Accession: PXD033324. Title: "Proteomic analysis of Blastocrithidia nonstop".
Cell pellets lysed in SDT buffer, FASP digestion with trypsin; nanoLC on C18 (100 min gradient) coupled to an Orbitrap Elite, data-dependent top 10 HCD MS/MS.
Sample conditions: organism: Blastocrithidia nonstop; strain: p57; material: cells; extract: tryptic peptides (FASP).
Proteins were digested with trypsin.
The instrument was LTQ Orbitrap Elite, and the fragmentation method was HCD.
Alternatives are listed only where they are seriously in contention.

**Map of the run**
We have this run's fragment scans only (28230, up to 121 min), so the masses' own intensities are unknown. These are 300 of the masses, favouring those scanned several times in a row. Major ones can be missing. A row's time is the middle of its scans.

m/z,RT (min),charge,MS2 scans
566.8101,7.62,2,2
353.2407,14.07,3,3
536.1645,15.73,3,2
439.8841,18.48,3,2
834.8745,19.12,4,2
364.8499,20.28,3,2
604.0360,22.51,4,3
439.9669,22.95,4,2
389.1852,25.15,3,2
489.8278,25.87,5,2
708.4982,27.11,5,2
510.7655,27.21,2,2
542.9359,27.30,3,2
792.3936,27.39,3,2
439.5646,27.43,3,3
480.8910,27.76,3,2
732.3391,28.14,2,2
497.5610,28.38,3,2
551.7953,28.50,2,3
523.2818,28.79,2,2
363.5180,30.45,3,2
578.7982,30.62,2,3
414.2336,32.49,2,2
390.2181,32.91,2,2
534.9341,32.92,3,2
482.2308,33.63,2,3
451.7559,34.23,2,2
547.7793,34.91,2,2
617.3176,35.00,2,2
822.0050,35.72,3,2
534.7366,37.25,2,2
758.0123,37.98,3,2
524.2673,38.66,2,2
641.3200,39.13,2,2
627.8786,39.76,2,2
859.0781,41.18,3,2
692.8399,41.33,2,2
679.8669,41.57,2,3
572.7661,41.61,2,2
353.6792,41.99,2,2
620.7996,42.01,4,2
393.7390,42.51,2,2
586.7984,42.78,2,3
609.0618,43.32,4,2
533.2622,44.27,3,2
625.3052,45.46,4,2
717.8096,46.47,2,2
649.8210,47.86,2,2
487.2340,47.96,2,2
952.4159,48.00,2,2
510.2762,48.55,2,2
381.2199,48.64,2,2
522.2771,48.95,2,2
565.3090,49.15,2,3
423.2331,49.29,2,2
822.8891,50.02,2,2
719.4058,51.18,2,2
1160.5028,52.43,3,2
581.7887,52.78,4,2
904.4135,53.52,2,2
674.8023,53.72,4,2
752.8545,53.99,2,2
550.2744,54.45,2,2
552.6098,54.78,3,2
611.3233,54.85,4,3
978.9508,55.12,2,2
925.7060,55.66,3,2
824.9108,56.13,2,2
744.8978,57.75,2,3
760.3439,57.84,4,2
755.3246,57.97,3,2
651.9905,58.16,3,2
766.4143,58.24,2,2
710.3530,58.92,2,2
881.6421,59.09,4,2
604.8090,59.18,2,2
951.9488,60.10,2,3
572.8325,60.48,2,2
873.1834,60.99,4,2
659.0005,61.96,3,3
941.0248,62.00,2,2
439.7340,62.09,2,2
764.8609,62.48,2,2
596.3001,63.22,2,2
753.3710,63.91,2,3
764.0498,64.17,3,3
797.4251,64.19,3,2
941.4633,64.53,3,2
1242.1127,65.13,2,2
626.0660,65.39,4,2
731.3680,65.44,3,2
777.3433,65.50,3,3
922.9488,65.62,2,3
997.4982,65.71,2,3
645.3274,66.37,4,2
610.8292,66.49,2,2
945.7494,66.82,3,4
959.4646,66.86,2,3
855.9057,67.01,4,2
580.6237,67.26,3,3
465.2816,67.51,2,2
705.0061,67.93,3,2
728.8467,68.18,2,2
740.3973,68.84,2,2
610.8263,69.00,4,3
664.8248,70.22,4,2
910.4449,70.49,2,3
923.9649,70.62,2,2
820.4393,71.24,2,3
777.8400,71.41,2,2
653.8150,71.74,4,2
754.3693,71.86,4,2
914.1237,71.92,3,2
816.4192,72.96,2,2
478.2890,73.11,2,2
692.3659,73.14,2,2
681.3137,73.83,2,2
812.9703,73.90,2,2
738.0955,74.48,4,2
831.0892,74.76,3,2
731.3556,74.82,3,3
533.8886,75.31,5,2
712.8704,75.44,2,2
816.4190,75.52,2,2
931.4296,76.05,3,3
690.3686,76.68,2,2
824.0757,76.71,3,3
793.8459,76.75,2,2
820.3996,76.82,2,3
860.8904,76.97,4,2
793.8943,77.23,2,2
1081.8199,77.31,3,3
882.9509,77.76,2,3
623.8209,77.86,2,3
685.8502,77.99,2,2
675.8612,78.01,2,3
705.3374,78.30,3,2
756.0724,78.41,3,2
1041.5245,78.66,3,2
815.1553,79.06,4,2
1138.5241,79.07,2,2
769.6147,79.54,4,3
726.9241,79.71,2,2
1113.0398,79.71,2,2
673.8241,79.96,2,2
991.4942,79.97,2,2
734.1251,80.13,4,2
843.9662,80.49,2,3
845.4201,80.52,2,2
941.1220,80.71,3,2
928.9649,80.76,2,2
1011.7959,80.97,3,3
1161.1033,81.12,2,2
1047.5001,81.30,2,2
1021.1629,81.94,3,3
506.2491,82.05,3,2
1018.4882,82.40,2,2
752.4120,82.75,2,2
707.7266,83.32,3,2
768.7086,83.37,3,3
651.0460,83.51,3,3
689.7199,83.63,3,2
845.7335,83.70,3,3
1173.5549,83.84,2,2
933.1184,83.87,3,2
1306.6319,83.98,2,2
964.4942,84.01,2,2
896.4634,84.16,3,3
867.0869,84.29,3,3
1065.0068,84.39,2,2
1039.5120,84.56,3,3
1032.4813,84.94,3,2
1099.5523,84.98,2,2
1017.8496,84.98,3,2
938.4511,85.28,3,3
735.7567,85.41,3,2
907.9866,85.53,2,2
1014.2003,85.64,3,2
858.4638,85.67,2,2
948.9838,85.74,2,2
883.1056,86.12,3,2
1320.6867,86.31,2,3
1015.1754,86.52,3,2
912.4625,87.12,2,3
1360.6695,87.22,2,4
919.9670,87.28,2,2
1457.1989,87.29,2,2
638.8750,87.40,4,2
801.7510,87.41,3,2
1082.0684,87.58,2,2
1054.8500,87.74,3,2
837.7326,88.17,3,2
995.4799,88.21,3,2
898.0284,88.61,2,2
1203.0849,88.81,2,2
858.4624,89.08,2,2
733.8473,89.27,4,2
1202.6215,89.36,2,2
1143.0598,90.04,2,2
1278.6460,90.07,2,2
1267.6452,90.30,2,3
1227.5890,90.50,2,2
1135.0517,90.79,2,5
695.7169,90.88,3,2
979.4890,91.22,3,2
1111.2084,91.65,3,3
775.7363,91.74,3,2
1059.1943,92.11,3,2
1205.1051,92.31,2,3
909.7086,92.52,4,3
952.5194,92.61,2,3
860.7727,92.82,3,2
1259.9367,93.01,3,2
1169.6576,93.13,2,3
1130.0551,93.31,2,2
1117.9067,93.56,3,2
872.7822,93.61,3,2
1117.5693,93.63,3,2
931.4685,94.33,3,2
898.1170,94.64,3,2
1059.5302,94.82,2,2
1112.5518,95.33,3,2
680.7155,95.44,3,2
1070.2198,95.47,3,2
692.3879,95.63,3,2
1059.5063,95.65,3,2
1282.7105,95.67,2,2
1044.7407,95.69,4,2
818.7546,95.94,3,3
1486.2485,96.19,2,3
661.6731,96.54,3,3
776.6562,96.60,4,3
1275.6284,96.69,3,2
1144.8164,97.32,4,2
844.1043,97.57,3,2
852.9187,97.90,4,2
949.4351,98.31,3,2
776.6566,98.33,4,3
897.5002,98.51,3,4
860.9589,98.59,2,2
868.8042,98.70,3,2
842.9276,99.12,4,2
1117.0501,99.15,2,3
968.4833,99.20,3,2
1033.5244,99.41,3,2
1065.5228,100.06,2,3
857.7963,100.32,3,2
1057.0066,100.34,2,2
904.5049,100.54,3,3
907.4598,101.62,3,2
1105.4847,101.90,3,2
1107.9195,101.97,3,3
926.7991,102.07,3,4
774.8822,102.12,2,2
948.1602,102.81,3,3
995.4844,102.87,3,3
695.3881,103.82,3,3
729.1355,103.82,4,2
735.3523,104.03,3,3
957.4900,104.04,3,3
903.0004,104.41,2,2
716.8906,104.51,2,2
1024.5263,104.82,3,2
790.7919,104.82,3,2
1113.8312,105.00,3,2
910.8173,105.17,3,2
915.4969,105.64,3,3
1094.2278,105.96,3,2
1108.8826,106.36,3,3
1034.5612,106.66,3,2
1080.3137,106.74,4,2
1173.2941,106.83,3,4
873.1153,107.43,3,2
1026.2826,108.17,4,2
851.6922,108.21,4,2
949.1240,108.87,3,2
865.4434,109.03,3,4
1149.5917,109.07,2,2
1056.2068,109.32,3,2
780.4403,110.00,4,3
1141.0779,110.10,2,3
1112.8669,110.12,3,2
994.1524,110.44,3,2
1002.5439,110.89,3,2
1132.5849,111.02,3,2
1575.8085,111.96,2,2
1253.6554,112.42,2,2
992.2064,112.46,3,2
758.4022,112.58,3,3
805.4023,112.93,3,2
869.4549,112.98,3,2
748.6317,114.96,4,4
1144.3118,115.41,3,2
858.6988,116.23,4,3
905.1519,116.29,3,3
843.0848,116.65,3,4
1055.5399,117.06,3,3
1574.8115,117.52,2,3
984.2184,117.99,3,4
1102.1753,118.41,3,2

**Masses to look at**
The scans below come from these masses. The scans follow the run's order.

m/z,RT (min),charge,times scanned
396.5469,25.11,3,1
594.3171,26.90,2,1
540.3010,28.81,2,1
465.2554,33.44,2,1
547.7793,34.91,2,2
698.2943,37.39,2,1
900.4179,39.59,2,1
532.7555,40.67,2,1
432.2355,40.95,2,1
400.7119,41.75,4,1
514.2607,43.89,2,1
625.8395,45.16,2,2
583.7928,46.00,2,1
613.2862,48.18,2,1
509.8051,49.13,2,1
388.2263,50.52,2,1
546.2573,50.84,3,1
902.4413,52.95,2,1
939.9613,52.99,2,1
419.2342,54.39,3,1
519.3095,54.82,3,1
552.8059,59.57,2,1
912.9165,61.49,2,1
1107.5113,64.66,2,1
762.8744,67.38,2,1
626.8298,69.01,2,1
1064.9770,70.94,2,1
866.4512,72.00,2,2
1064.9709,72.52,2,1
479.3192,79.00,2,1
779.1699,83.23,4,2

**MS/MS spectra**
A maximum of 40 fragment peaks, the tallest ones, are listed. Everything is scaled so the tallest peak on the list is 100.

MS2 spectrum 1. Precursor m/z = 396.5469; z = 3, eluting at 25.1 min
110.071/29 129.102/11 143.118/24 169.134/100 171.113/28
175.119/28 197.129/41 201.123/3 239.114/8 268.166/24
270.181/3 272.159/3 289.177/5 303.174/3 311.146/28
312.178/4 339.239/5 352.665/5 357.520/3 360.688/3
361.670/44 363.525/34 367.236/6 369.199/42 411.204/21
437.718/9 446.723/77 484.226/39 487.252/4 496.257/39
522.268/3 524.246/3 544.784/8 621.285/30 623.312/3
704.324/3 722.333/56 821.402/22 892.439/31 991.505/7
ID: VPVAVTHDGHR - secure, 99%
Ion assignments: 175.119 y1, 312.178 y2, 369.199 y3, 484.226 y4, 621.285 y5, 311.146 y5++, 722.333 y6, 361.670 y6++, 821.402 y7, 411.204 y7++, 892.439 y8, 446.723 y8++, 991.505 y9, 496.257 y9++, 544.784 y10++, 363.525 y10+++, 197.129 b2, 367.236 b4, 704.324 y6-H2O, 352.665 y6-H2O++, 437.718 y8-H2O++, 487.252 y9-H2O++, 169.134 a2, 339.239 a4, 143.118 int(VA-CO), 171.113 int(VA), 201.123 int(VT), 239.114 int(TH), 268.166 int(PVA), 270.181 int(VAV), 272.159 int(AVT), 110.071 imm(H)

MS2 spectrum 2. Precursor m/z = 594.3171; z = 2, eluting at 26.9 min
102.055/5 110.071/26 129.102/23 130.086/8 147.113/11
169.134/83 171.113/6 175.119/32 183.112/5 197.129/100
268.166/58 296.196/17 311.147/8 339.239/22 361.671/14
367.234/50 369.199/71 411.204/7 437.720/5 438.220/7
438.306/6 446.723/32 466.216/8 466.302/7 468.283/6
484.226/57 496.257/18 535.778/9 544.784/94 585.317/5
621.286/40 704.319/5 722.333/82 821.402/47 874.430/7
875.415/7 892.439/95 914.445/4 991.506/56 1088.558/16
Same neutral mass as scan 1, in a different charge state, but 2 min later. Recurring here: that scan's y6++, y7, y7++, y8, y8++, y9, y9++ and y10++.
ID: VPVAVTHDGHR - secure, 99%
Ion assignments: 175.119 y1, 369.199 y3, 484.226 y4, 621.286 y5, 311.147 y5++, 722.333 y6, 361.671 y6++, 821.402 y7, 411.204 y7++, 892.439 y8, 446.723 y8++, 991.506 y9, 496.257 y9++, 1088.558 y10, 544.784 y10++, 197.129 b2, 296.196 b3, 367.234 b4, 466.302 b5, 466.216 y4-H2O, 704.319 y6-H2O, 874.430 y8-H2O, 875.415 y8-NH3, 437.720 y8-H2O++, 535.778 y10-H2O++, 169.134 a2, 339.239 a4, 438.306 a5, 585.317 precursor-H2O++, 171.113 int(VA), 268.166 int(PVA), 468.283 int(PVAVT), 110.071 imm(H)

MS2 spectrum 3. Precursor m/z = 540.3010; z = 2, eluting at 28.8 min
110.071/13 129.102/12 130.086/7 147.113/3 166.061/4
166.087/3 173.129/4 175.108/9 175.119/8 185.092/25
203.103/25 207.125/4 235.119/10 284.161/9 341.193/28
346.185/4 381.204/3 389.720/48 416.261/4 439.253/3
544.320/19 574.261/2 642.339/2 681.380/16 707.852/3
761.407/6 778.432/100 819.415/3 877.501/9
ID: TTVPHQQLR - secure, 99%
Ion assignments: 175.119 y1, 416.261 y3, 544.320 y4, 681.380 y5, 341.193 y5++, 778.432 y6, 389.720 y6++, 877.501 y7, 439.253 y7++, 203.103 b2, 761.407 y6-NH3, 381.204 y6-NH3++, 185.092 b2-H2O, 284.161 b3-H2O, 175.108 a2, 207.125 int(PH-CO), 235.119 int(PH), 110.071 imm(H)

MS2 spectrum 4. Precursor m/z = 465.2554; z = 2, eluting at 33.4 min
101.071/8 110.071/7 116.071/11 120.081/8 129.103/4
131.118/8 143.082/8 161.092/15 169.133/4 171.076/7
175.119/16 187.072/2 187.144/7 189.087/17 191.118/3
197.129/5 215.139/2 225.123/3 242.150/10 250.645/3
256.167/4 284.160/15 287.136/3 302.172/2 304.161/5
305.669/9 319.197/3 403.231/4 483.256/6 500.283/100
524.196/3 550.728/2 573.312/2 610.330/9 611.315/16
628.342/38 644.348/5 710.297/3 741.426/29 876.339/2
ID: STIQPVER - secure, 99%
Ion assignments: 175.119 y1, 304.161 y2, 403.231 y3, 500.283 y4, 250.645 y4++, 628.342 y5, 741.426 y6, 189.087 b2, 302.172 b3, 287.136 y2-NH3, 483.256 y4-NH3, 610.330 y5-H2O, 611.315 y5-NH3, 305.669 y5-H2O++, 171.076 b2-H2O, 284.160 b3-H2O, 161.092 a2, 169.133 int(PV-CO), 187.144 int(TI-CO), 197.129 int(PV), 215.139 int(TI), 242.150 int(IQ), 101.071 imm(Q)

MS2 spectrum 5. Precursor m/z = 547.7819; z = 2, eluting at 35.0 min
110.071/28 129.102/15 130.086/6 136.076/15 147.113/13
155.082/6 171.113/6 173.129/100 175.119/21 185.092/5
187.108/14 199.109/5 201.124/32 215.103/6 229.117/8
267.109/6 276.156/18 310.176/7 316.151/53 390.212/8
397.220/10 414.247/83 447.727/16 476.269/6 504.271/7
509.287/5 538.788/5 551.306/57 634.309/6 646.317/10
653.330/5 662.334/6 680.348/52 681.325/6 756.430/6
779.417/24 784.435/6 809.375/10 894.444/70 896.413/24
ID: SLDVEHPAAR - secure, 99%
Ion assignments: 175.119 y1, 414.247 y4, 551.306 y5, 276.156 y5++, 680.348 y6, 779.417 y7, 390.212 y7++, 894.444 y8, 447.727 y8++, 504.271 y9++, 201.124 b2, 316.151 b3, 681.325 b6, 397.220 y4-NH3, 662.334 y6-H2O, 173.129 a2, 653.330 a6, 187.108 int(DV-CO), 215.103 int(DV), 229.117 int(LD), 267.109 int(EH), 110.071 imm(H)

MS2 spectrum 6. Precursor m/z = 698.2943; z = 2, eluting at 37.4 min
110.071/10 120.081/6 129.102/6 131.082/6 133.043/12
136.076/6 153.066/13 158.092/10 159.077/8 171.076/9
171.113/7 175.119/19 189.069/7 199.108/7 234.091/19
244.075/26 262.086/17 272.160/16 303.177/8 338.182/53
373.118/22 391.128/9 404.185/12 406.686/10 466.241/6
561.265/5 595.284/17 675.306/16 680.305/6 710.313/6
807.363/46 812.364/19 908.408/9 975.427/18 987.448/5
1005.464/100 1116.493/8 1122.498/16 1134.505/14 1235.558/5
ID: C[+57.0215]TEPTPDEQYR - secure, 99%
Ion assignments: 175.119 y1, 338.182 y2, 466.241 y3, 595.284 y4, 710.313 y5, 807.363 y6, 404.185 y6++, 908.408 y7, 1005.464 y8, 1134.505 y9, 1235.558 y10, 262.086 b2, 391.128 b3, 158.092 y1-NH3, 987.448 y8-H2O, 1116.493 y9-H2O, 244.075 b2-H2O, 373.118 b3-H2O, 133.043 a1, 234.091 a2, 171.113 int(PT-CO), 199.108 int(PT), 136.076 imm(Y)

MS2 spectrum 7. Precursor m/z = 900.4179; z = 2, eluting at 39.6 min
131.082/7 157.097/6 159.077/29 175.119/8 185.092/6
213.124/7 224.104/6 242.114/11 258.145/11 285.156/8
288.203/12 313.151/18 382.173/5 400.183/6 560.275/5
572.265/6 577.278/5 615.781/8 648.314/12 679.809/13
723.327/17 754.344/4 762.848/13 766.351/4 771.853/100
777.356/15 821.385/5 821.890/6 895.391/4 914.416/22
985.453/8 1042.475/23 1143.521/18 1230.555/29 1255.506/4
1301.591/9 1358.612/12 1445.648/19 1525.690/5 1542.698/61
ID: SAVPSGASTGAHEAC[+57.0215]ELR - secure, 99%
Ion assignments: 175.119 y1, 288.203 y2, 577.278 y4, 648.314 y5, 777.356 y6, 914.416 y7, 985.453 y8, 1042.475 y9, 1143.521 y10, 572.265 y10++, 1230.555 y11, 615.781 y11++, 1301.591 y12, 1358.612 y13, 679.809 y13++, 1445.648 y14, 723.327 y14++, 1542.698 y15, 771.853 y15++, 821.385 y16++, 159.077 b2, 258.145 b3, 762.848 y15-H2O++, 131.082 a2, 157.097 int(PS-CO), 185.092 int(PS), 224.104 int(PSG-H2O), 242.114 int(PSG), 313.151 int(PSGA), 400.183 int(PSGAS), 821.890 y16++ isotope

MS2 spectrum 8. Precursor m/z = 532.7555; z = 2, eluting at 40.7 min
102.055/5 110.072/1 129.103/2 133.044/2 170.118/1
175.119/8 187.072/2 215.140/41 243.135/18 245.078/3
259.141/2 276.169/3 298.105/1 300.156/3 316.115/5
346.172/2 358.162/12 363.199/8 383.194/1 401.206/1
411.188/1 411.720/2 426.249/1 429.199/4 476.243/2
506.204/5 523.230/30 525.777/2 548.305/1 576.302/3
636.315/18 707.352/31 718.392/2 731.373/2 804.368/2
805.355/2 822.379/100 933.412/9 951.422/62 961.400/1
ID: IEDALC[+57.0215]STR - secure, 99%
Ion assignments: 175.119 y1, 276.169 y2, 363.199 y3, 523.230 y4, 636.315 y5, 707.352 y6, 822.379 y7, 951.422 y8, 243.135 b2, 358.162 b3, 429.199 b4, 259.141 y2-NH3, 346.172 y3-NH3, 506.204 y4-NH3, 804.368 y7-H2O, 805.355 y7-NH3, 933.412 y8-H2O, 411.188 b4-H2O, 215.140 a2, 401.206 a4, 187.072 int(DA), 245.078 int(ED), 298.105 int(EDA-H2O), 300.156 int(DAL), 316.115 int(EDA), 102.055 imm(E), 133.044 imm(C(cam))

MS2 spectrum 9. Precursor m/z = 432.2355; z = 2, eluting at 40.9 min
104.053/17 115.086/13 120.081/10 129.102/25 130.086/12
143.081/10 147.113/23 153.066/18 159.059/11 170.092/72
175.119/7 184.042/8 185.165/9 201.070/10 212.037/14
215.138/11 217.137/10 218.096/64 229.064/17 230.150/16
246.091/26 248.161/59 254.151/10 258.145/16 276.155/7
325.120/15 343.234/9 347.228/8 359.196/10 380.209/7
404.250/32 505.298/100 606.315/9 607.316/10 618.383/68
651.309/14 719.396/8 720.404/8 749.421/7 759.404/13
ID: NMITGVTK - secure, 99%
Ion assignments: 147.113 y1, 248.161 y2, 347.228 y3, 404.250 y4, 505.298 y5, 618.383 y6, 749.421 y7, 246.091 b2, 129.102 y1-H2O, 130.086 y1-NH3, 230.150 y2-H2O, 229.064 b2-NH3, 218.096 a2, 215.138 int(IT), 258.145 int(TGV), 104.053 imm(M)

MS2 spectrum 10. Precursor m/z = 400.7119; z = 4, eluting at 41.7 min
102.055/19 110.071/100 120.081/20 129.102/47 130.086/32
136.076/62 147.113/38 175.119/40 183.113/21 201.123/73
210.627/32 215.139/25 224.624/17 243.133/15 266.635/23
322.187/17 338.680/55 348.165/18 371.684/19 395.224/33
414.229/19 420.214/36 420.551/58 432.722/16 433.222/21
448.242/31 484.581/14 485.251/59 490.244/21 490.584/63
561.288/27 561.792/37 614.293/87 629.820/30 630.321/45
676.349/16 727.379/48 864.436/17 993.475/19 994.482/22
ID: LEVHKEHLEYFR - secure, 99%
Ion assignments: 175.119 y1, 322.187 y2, 485.251 y3, 614.293 y4, 727.379 y5, 864.436 y6, 432.722 y6++, 993.475 y7, 561.288 y8++, 629.820 y9++, 420.214 y9+++, 243.133 b2, 215.139 a2, 102.055 imm(E), 110.071 imm(H), 120.081 imm(F), 136.076 imm(Y), 561.792 y8++ isotope, 630.321 y9++ isotope, 994.482 y7 isotope

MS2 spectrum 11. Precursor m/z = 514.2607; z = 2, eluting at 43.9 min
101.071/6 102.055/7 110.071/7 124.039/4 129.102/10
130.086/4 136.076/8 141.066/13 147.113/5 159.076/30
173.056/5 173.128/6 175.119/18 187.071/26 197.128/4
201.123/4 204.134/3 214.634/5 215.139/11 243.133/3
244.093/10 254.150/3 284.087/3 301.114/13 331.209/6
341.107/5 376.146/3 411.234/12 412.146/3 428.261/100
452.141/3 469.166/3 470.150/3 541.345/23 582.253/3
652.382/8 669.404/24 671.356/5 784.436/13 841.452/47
ID: GEGDQIPGVR - secure, 99%
Ion assignments: 175.119 y1, 331.209 y3, 428.261 y4, 541.345 y5, 669.404 y6, 784.436 y7, 841.452 y8, 187.071 b2, 244.093 b3, 411.234 y4-NH3, 652.382 y6-NH3, 341.107 b4-H2O, 469.166 b5-H2O, 470.150 b5-NH3, 582.253 b6-H2O, 159.076 a2, 173.056 int(GD), 254.150 int(PGV), 301.114 int(GDQ), 101.071 imm(Q), 102.055 imm(E)

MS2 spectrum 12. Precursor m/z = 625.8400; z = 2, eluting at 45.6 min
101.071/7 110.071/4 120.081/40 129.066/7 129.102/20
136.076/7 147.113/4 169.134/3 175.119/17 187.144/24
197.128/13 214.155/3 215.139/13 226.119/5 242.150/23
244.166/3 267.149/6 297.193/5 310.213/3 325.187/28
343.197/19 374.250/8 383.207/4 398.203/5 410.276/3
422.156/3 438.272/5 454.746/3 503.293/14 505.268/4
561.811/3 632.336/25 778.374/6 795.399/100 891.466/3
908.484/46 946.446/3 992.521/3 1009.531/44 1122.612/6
ID: GALTIYEEAKR - secure, 99%
Ion assignments: 175.119 y1, 374.250 y3, 503.293 y4, 632.336 y5, 795.399 y6, 398.203 y6++, 908.484 y7, 454.746 y7++, 1009.531 y8, 505.268 y8++, 1122.612 y9, 561.811 y9++, 129.066 b2, 242.150 b3, 343.197 b4, 778.374 y6-NH3, 325.187 b4-H2O, 438.272 b5-H2O, 101.071 a2, 214.155 a3, 187.144 int(LT-CO), 197.128 int(LT-H2O), 215.139 int(LT), 422.156 int(YEE), 136.076 imm(Y)

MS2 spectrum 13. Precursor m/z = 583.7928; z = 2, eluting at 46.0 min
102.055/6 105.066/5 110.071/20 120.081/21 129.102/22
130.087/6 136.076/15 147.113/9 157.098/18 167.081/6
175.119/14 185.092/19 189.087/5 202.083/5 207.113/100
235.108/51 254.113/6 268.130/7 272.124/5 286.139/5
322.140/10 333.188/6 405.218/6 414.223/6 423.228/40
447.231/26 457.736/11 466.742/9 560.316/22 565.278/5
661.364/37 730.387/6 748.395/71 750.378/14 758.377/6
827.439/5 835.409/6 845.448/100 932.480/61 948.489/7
ID: SFSPSTINTGR - secure, 99%
Ion assignments: 175.119 y1, 333.188 y3, 447.231 y4, 560.316 y5, 661.364 y6, 748.395 y7, 845.448 y8, 423.228 y8++, 932.480 y9, 466.742 y9++, 235.108 b2, 322.140 b3, 730.387 y7-H2O, 827.439 y8-H2O, 414.223 y8-H2O++, 457.736 y9-H2O++, 207.113 a2, 157.098 int(SP-CO), 167.081 int(SP-H2O), 185.092 int(SP), 189.087 int(ST), 254.113 int(SPS-H2O), 268.130 int(PST-H2O), 272.124 int(SPS), 286.139 int(PST), 120.081 imm(F)

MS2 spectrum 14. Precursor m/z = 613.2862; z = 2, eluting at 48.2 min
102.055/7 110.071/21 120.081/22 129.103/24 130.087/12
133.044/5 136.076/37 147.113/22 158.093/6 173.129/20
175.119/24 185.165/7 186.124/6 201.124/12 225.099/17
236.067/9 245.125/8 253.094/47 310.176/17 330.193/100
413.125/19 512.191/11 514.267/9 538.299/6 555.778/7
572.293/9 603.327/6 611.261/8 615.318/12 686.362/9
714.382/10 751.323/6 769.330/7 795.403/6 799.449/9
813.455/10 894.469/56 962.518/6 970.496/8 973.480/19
ID: DHC[+57.0215]VVTGFYK - secure, 99%
Ion assignments: 147.113 y1, 310.176 y2, 514.267 y4, 615.318 y5, 714.382 y6, 813.455 y7, 973.480 y8, 555.778 y9++, 253.094 b2, 413.125 b3, 512.191 b4, 611.261 b5, 769.330 b7, 129.103 y1-H2O, 130.087 y1-NH3, 751.323 b7-H2O, 225.099 a2, 173.129 int(VT-CO), 201.124 int(VT), 110.071 imm(H), 120.081 imm(F), 133.044 imm(C(cam)), 136.076 imm(Y)

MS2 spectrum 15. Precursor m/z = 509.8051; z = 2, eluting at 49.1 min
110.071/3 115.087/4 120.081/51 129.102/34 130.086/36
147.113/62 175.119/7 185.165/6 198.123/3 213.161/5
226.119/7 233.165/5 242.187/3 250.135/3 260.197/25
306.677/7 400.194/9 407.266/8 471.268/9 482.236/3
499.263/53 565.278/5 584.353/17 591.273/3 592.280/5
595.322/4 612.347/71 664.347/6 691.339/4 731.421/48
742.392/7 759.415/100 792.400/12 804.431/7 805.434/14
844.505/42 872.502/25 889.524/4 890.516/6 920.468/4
ID: RENVLFLK - favoured, 80% / another sequence or form - outside chance, 20%
Ion assignments: 147.113 y1, 260.197 y2, 407.266 y3, 400.194 b3, 499.263 b4, 250.135 b4++, 612.347 b5, 306.677 b5++, 759.415 b6, 872.502 b7, 129.102 y1-H2O, 130.086 y1-NH3, 242.187 y2-H2O, 482.236 b4-NH3, 595.322 b5-NH3, 742.392 b6-NH3, 471.268 a4, 584.353 a5, 731.421 a6, 844.505 a7, 185.165 int(VL-CO), 213.161 int(VL), 120.081 imm(F)

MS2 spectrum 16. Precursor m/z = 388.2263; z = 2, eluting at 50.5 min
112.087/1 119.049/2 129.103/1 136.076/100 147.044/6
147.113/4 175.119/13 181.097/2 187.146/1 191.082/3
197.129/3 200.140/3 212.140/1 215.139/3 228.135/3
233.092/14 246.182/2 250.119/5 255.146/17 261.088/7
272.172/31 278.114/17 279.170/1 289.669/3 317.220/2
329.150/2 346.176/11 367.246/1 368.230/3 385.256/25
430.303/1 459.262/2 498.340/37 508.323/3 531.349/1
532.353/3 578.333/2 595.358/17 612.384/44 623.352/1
ID: GYGILPR - uncertain, 40% / YGGILPR - outside chance, 5% / another sequence or form - uncertain, 55%
These differ by one swap of neighbours.
Ion assignments for the leading candidate: 175.119 y1, 272.172 y2, 385.256 y3, 498.340 y4, 278.114 b3, 255.146 y2-NH3, 367.246 y3-H2O, 368.230 y3-NH3, 250.119 a3, 112.087 imm(R-NH3), 136.076 imm(Y)

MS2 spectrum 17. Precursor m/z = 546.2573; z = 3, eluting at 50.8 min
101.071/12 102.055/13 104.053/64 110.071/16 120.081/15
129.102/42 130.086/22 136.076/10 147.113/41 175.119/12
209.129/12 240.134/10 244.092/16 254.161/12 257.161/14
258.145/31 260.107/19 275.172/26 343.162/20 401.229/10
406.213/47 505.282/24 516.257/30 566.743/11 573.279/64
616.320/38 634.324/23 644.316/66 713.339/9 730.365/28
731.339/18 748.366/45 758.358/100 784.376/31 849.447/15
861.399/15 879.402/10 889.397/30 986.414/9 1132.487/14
ID: RPFDGANMNEVMQK - secure, 99%
Ion assignments: 147.113 y1, 275.172 y2, 406.213 y3, 505.282 y4, 634.324 y5, 748.366 y6, 879.402 y7, 254.161 b2, 401.229 b3, 516.257 b4, 573.279 b5, 644.316 b6, 758.358 b7, 889.397 b8, 1132.487 b10, 566.743 b10++, 129.102 y1-H2O, 130.086 y1-NH3, 257.161 y2-H2O, 258.145 y2-NH3, 731.339 y6-NH3, 861.399 y7-H2O, 986.414 b9-NH3, 616.320 a6, 730.365 a7, 244.092 int(NE), 260.107 int(MQ), 343.162 int(NEV), 101.071 imm(Q), 102.055 imm(E), 104.053 imm(M), 120.081 imm(F)

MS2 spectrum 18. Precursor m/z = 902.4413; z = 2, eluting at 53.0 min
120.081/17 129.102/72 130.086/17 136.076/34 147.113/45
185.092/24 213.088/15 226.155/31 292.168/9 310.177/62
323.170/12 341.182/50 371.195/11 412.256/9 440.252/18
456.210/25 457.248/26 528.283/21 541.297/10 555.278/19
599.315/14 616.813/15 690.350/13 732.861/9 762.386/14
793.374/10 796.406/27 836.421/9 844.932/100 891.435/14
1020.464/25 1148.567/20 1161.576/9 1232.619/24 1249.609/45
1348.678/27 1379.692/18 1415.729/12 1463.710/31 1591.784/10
ID: DPKDVTKEEYAAFYK - secure, 99%
Ion assignments: 147.113 y1, 310.177 y2, 457.248 y3, 528.283 y4, 599.315 y5, 762.386 y6, 891.435 y7, 1020.464 y8, 1148.567 y9, 1249.609 y10, 1348.678 y11, 1463.710 y12, 796.406 y13++, 844.932 y14++, 213.088 b2, 341.182 b3, 456.210 b4, 555.278 b5, 129.102 y1-H2O, 130.086 y1-NH3, 292.168 y2-H2O, 836.421 y14-NH3++, 323.170 b3-H2O, 185.092 a2, 226.155 int(PK), 440.252 int(PKDV), 541.297 int(PKDVT), 120.081 imm(F), 136.076 imm(Y)

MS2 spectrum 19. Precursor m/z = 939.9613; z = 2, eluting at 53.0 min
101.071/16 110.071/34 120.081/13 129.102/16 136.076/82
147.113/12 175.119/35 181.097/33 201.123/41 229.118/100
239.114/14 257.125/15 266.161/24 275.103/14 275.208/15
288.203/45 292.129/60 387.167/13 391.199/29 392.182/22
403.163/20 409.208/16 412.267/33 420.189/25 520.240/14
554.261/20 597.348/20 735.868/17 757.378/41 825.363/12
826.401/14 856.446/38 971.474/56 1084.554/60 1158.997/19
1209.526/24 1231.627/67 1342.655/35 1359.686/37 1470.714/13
ID: VEYQQFLDVC[+57.0215]GQHKK - secure, 99%
Ion assignments: 147.113 y1, 275.208 y2, 412.267 y3, 597.348 y5, 757.378 y6, 856.446 y7, 971.474 y8, 1084.554 y9, 1231.627 y10, 1359.686 y11, 229.118 b2, 392.182 b3, 520.240 b4, 129.102 y1-H2O, 1342.655 y11-NH3, 1470.714 y12-NH3, 735.868 y12-NH3++, 201.123 a2, 257.125 int(QQ), 266.161 int(HK), 292.129 int(YQ), 420.189 int(YQQ), 101.071 imm(Q), 110.071 imm(H), 120.081 imm(F), 136.076 imm(Y)

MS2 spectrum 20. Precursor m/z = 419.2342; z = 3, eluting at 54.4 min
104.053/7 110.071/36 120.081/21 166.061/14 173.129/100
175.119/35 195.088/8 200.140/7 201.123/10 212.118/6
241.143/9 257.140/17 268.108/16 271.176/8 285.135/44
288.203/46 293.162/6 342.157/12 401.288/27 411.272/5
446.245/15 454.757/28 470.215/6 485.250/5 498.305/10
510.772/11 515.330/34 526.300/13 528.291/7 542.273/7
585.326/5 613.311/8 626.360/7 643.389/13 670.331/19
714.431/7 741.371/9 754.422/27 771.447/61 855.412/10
ID: SLFHGAGANILR - secure, 99%
Ion assignments: 175.119 y1, 288.203 y2, 401.288 y3, 515.330 y4, 643.389 y6, 714.431 y7, 771.447 y8, 454.757 y9++, 528.291 y10++, 201.123 b2, 485.250 b4, 542.273 b5, 613.311 b6, 670.331 b7, 741.371 b8, 855.412 b9, 271.176 y2-NH3, 498.305 y4-NH3, 626.360 y6-NH3, 754.422 y8-NH3, 446.245 y9-NH3++, 173.129 a2, 195.088 int(HG), 257.140 int(FH-CO), 285.135 int(FH), 342.157 int(FHG), 110.071 imm(H), 120.081 imm(F)

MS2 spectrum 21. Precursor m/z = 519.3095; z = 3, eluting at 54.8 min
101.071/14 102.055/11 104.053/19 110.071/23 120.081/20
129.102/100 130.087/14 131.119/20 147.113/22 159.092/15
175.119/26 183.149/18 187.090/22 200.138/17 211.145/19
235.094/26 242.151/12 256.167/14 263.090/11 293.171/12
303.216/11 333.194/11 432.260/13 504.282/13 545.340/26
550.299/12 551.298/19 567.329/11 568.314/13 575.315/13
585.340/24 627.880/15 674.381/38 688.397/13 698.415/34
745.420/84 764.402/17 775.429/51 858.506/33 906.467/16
ID: KIQNTLIAEIEKR - secure, 99%
Ion assignments: 175.119 y1, 303.216 y2, 432.260 y3, 545.340 y4, 674.381 y5, 745.420 y6, 858.506 y7, 585.340 b5, 293.171 b5++, 698.415 b6, 567.329 b5-H2O, 568.314 b5-NH3, 101.071 imm(Q), 102.055 imm(E)

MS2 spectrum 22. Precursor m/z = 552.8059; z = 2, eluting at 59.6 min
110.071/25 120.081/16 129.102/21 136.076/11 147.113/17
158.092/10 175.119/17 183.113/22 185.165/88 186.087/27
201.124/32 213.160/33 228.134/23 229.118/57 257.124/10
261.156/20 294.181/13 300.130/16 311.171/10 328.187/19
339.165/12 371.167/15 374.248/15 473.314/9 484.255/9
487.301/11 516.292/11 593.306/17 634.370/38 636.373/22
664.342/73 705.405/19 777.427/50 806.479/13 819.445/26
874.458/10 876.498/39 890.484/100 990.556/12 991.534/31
ID: LDVIANNAFK - secure, 99%
Ion assignments: 147.113 y1, 294.181 y2, 593.306 y5, 664.342 y6, 777.427 y7, 876.498 y8, 229.118 b2, 328.187 b3, 129.102 y1-H2O, 201.124 a2, 300.130 int(ANN), 371.167 int(ANNA), 120.081 imm(F)

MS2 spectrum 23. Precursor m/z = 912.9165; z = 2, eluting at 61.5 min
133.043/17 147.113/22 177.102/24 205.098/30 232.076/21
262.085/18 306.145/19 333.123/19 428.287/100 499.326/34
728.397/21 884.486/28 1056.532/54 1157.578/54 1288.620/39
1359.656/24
ID: GFTC[+57.0215]AMTGDGVNDAPALK - secure, 99%
Ion assignments: 147.113 y1, 428.287 y4, 499.326 y5, 728.397 y7, 884.486 y9, 1056.532 y11, 1157.578 y12, 1288.620 y13, 1359.656 y14, 205.098 b2, 306.145 b3, 177.102 a2, 232.076 int(C[+57.0215]A), 262.085 int(TC[+57.0215]), 333.123 int(TC[+57.0215]A), 133.043 imm(C(cam))

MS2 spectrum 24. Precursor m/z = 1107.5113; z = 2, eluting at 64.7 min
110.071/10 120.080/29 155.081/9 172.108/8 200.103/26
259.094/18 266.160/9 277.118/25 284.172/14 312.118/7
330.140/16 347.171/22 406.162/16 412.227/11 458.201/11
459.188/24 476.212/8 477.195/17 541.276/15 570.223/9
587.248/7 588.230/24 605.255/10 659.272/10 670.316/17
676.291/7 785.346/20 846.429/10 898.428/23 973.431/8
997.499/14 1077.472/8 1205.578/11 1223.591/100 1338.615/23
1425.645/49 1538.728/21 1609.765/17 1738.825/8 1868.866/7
ID: QAFEEALSDPEVLDEEQHK - secure, 99%
Ion assignments: 284.172 y2, 412.227 y3, 541.276 y4, 670.316 y5, 785.346 y6, 898.428 y7, 997.499 y8, 1223.591 y10, 1338.615 y11, 1425.645 y12, 1538.728 y13, 1609.765 y14, 1738.825 y15, 200.103 b2, 347.171 b3, 476.212 b4, 605.255 b5, 676.291 b6, 266.160 y2-H2O, 1205.578 y10-H2O, 330.140 b3-NH3, 458.201 b4-H2O, 459.188 b4-NH3, 587.248 b5-H2O, 588.230 b5-NH3, 659.272 b6-NH3, 973.431 b9-H2O, 172.108 a2, 259.094 int(EE), 277.118 int(FE), 406.162 int(FEE), 477.195 int(AFEE), 110.071 imm(H), 120.080 imm(F)

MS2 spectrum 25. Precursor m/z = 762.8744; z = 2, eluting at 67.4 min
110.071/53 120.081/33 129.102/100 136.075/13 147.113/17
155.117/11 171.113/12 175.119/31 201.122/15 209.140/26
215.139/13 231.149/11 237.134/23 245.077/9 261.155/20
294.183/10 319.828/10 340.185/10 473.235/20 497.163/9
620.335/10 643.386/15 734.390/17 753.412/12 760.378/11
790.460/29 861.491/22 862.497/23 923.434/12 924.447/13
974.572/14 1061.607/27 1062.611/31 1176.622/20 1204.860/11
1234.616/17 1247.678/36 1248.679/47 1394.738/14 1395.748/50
ID: no reliable match

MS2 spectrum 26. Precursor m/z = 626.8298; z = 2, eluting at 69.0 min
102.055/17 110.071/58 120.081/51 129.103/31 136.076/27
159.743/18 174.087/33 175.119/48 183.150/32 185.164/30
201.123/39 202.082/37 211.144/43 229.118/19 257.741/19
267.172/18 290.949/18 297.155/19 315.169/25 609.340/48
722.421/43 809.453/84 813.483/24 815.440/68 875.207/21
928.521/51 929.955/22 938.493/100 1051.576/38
ID: NSLESIAYSLR - secure, 99%
Ion assignments: 175.119 y1, 609.340 y5, 722.421 y6, 809.453 y7, 938.493 y8, 1051.576 y9, 202.082 b2, 315.169 b3, 297.155 b3-H2O, 174.087 a2, 201.123 int(SL), 102.055 imm(E), 136.076 imm(Y)

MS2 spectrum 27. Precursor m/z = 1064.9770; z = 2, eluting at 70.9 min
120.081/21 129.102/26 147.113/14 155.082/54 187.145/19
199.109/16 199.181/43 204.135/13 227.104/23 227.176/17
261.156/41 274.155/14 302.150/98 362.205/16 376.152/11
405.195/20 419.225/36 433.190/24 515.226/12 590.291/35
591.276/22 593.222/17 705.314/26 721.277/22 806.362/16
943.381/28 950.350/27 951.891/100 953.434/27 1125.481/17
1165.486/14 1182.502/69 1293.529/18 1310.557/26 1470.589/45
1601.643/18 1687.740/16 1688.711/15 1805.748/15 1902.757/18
ID: IIPGFMC[+57.0215]QGGDFTNGN[+0.9840]GTGGK - uncertain, 55% / IIPGFMC[+57.0215]QGGDFTN[+0.9840]GNGTGGK - uncertain, 40%
Positional isomers that this scan does not fully resolve.
Ion assignments for the leading candidate: 147.113 y1, 204.135 y2, 261.156 y3, 362.205 y4, 419.225 y5, 591.276 y7, 705.314 y8, 806.362 y9, 953.434 y10, 1125.481 y12, 1182.502 y13, 1310.557 y14, 1470.589 y15, 1601.643 y16, 1902.757 y19, 951.891 y19++, 227.176 b2, 129.102 y1-H2O, 1165.486 y13-NH3, 1293.529 y14-NH3, 943.381 y19-NH3++, 199.181 a2, 155.082 int(PG), 302.150 int(PGF), 433.190 int(PGFM), 593.222 int(PGFMC[+57.0215]), 721.277 int(PGFMC[+57.0215]Q), 120.081 imm(F)

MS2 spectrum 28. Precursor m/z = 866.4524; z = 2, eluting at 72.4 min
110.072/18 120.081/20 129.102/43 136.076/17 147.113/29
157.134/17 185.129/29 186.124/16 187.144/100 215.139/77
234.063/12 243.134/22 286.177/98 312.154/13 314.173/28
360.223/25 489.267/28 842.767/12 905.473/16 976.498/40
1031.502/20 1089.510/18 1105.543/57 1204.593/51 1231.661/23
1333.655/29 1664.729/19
ID: TIALEVEASDTIENVK - secure, 99%
Ion assignments: 147.113 y1, 360.223 y3, 489.267 y4, 905.473 y8, 976.498 y9, 1105.543 y10, 1204.593 y11, 1333.655 y12, 215.139 b2, 286.177 b3, 129.102 y1-H2O, 187.144 a2, 157.134 int(IA-CO), 185.129 int(IA), 243.134 int(LE), 314.173 int(ALE)

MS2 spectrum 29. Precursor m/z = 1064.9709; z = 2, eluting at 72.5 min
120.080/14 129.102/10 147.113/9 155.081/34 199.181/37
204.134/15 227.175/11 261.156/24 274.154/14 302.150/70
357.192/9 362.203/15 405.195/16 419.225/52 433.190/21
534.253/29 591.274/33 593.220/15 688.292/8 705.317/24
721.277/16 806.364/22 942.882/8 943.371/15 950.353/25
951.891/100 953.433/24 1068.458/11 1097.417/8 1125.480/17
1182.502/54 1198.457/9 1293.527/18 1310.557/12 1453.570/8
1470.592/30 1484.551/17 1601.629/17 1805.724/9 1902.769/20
ID: IIPGFMC[+57.0215]QGGDFTNGN[+0.9840]GTGGK - secure, 99%
Ion assignments: 147.113 y1, 204.134 y2, 261.156 y3, 362.203 y4, 419.225 y5, 534.253 y6, 591.274 y7, 705.317 y8, 806.364 y9, 953.433 y10, 1068.458 y11, 1125.480 y12, 1182.502 y13, 1310.557 y14, 1470.592 y15, 1601.629 y16, 1805.724 y18, 1902.769 y19, 951.891 y19++, 227.175 b2, 129.102 y1-H2O, 688.292 y8-NH3, 1293.527 y14-NH3, 1453.570 y15-NH3, 942.882 y19-H2O++, 943.371 y19-NH3++, 199.181 a2, 155.081 int(PG), 302.150 int(PGF), 433.190 int(PGFM), 593.220 int(PGFMC[+57.0215]), 721.277 int(PGFMC[+57.0215]Q), 120.080 imm(F)

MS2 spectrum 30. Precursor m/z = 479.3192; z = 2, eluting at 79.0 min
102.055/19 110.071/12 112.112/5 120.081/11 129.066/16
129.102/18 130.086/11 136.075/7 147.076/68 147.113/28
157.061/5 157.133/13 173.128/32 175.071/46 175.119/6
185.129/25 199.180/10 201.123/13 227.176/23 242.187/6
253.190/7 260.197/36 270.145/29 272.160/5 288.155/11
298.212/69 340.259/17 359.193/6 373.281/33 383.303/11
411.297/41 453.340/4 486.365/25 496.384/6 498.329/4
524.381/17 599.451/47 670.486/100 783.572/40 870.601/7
ID: SSLALLLLK - secure, 99%
Ion assignments: 147.113 y1, 260.197 y2, 373.281 y3, 486.365 y4, 599.451 y5, 670.486 y6, 783.572 y7, 870.601 y8, 175.071 b2, 288.155 b3, 359.193 b4, 129.102 y1-H2O, 130.086 y1-NH3, 242.187 y2-H2O, 157.061 b2-H2O, 270.145 b3-H2O, 147.076 a2, 157.133 int(LA-CO), 173.128 int(SL-CO), 185.129 int(LA), 199.180 int(LL-CO), 201.123 int(SL), 227.176 int(LL), 272.160 int(SLA), 298.212 int(LAL), 340.259 int(LLL), 411.297 int(LALL)

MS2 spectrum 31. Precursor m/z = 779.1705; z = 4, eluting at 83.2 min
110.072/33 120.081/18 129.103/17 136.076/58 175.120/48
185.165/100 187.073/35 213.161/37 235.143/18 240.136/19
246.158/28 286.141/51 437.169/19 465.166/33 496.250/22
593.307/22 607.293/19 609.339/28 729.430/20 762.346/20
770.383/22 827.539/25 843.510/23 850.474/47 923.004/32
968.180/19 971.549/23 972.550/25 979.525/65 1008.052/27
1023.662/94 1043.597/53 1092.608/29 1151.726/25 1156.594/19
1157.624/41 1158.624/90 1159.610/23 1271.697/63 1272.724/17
ID: VIYVATHDSIGLGEDGPTHQPVELLALLR - probable, 90%
Ion assignments: 175.120 y1, 827.539 y7, 1023.662 y9, 1151.726 y10, 923.004 y17++, 1008.052 y19++, 213.161 b2, 1156.594 b11, 185.165 a2, 110.072 imm(H), 136.076 imm(Y)

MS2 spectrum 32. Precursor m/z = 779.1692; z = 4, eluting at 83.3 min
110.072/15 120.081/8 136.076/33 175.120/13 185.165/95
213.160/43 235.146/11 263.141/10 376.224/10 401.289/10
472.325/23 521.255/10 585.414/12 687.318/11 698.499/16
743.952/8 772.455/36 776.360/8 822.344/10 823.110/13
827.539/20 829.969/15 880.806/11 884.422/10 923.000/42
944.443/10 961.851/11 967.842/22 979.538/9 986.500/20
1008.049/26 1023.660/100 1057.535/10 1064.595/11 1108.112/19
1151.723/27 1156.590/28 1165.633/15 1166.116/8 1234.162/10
The same precursor as scan 31 and at about the same time. Shared peaks include scan 31's b2, b11, y1, y7, y9, y10, y17++ and y19++.
ID: VIYVATHDSIGLGEDGPTHQPVELLALLR - secure, 99%
Ion assignments: 175.120 y1, 401.289 y3, 472.325 y4, 585.414 y5, 698.499 y6, 827.539 y7, 1023.660 y9, 1151.723 y10, 743.952 y13++, 772.455 y14++, 829.969 y15++, 923.000 y17++, 979.538 y18++, 1008.049 y19++, 1064.595 y20++, 1108.112 y21++, 1165.633 y22++, 1234.162 y23++, 823.110 y23+++, 967.842 y27+++, 213.160 b2, 376.224 b3, 986.500 b9, 1156.590 b11, 185.165 a2, 235.146 int(YV-CO), 263.141 int(YV), 110.072 imm(H), 136.076 imm(Y)

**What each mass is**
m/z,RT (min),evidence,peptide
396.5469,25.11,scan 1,VPVAVTHDGHR
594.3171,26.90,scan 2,VPVAVTHDGHR
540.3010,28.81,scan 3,TTVPHQQLR
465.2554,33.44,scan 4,STIQPVER
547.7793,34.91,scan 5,SLDVEHPAAR
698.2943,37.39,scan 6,C[+57.0215]TEPTPDEQYR
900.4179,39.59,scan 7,SAVPSGASTGAHEAC[+57.0215]ELR
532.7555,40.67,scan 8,IEDALC[+57.0215]STR
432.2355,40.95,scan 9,NMITGVTK
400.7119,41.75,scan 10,LEVHKEHLEYFR
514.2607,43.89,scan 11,GEGDQIPGVR
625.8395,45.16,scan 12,GALTIYEEAKR
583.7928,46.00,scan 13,SFSPSTINTGR
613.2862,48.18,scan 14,DHC[+57.0215]VVTGFYK
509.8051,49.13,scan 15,RENVLFLK (uncertain)
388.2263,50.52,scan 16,GYGILPR (only a guess)
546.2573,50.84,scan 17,RPFDGANMNEVMQK
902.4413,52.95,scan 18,DPKDVTKEEYAAFYK
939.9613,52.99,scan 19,VEYQQFLDVC[+57.0215]GQHKK
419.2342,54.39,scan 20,SLFHGAGANILR
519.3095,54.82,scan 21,KIQNTLIAEIEKR
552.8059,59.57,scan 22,LDVIANNAFK
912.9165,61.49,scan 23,GFTC[+57.0215]AMTGDGVNDAPALK
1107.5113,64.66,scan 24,QAFEEALSDPEVLDEEQHK
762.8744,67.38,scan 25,not assigned
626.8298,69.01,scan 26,NSLESIAYSLR
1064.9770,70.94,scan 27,IIPGFMC[+57.0215]QGGDFTNGN[+0.9840]GTGGK (site uncertain)
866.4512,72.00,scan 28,TIALEVEASDTIENVK
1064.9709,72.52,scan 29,IIPGFMC[+57.0215]QGGDFTNGN[+0.9840]GTGGK
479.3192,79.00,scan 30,SSLALLLLK
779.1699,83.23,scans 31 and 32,VIYVATHDSIGLGEDGPTHQPVELLALLR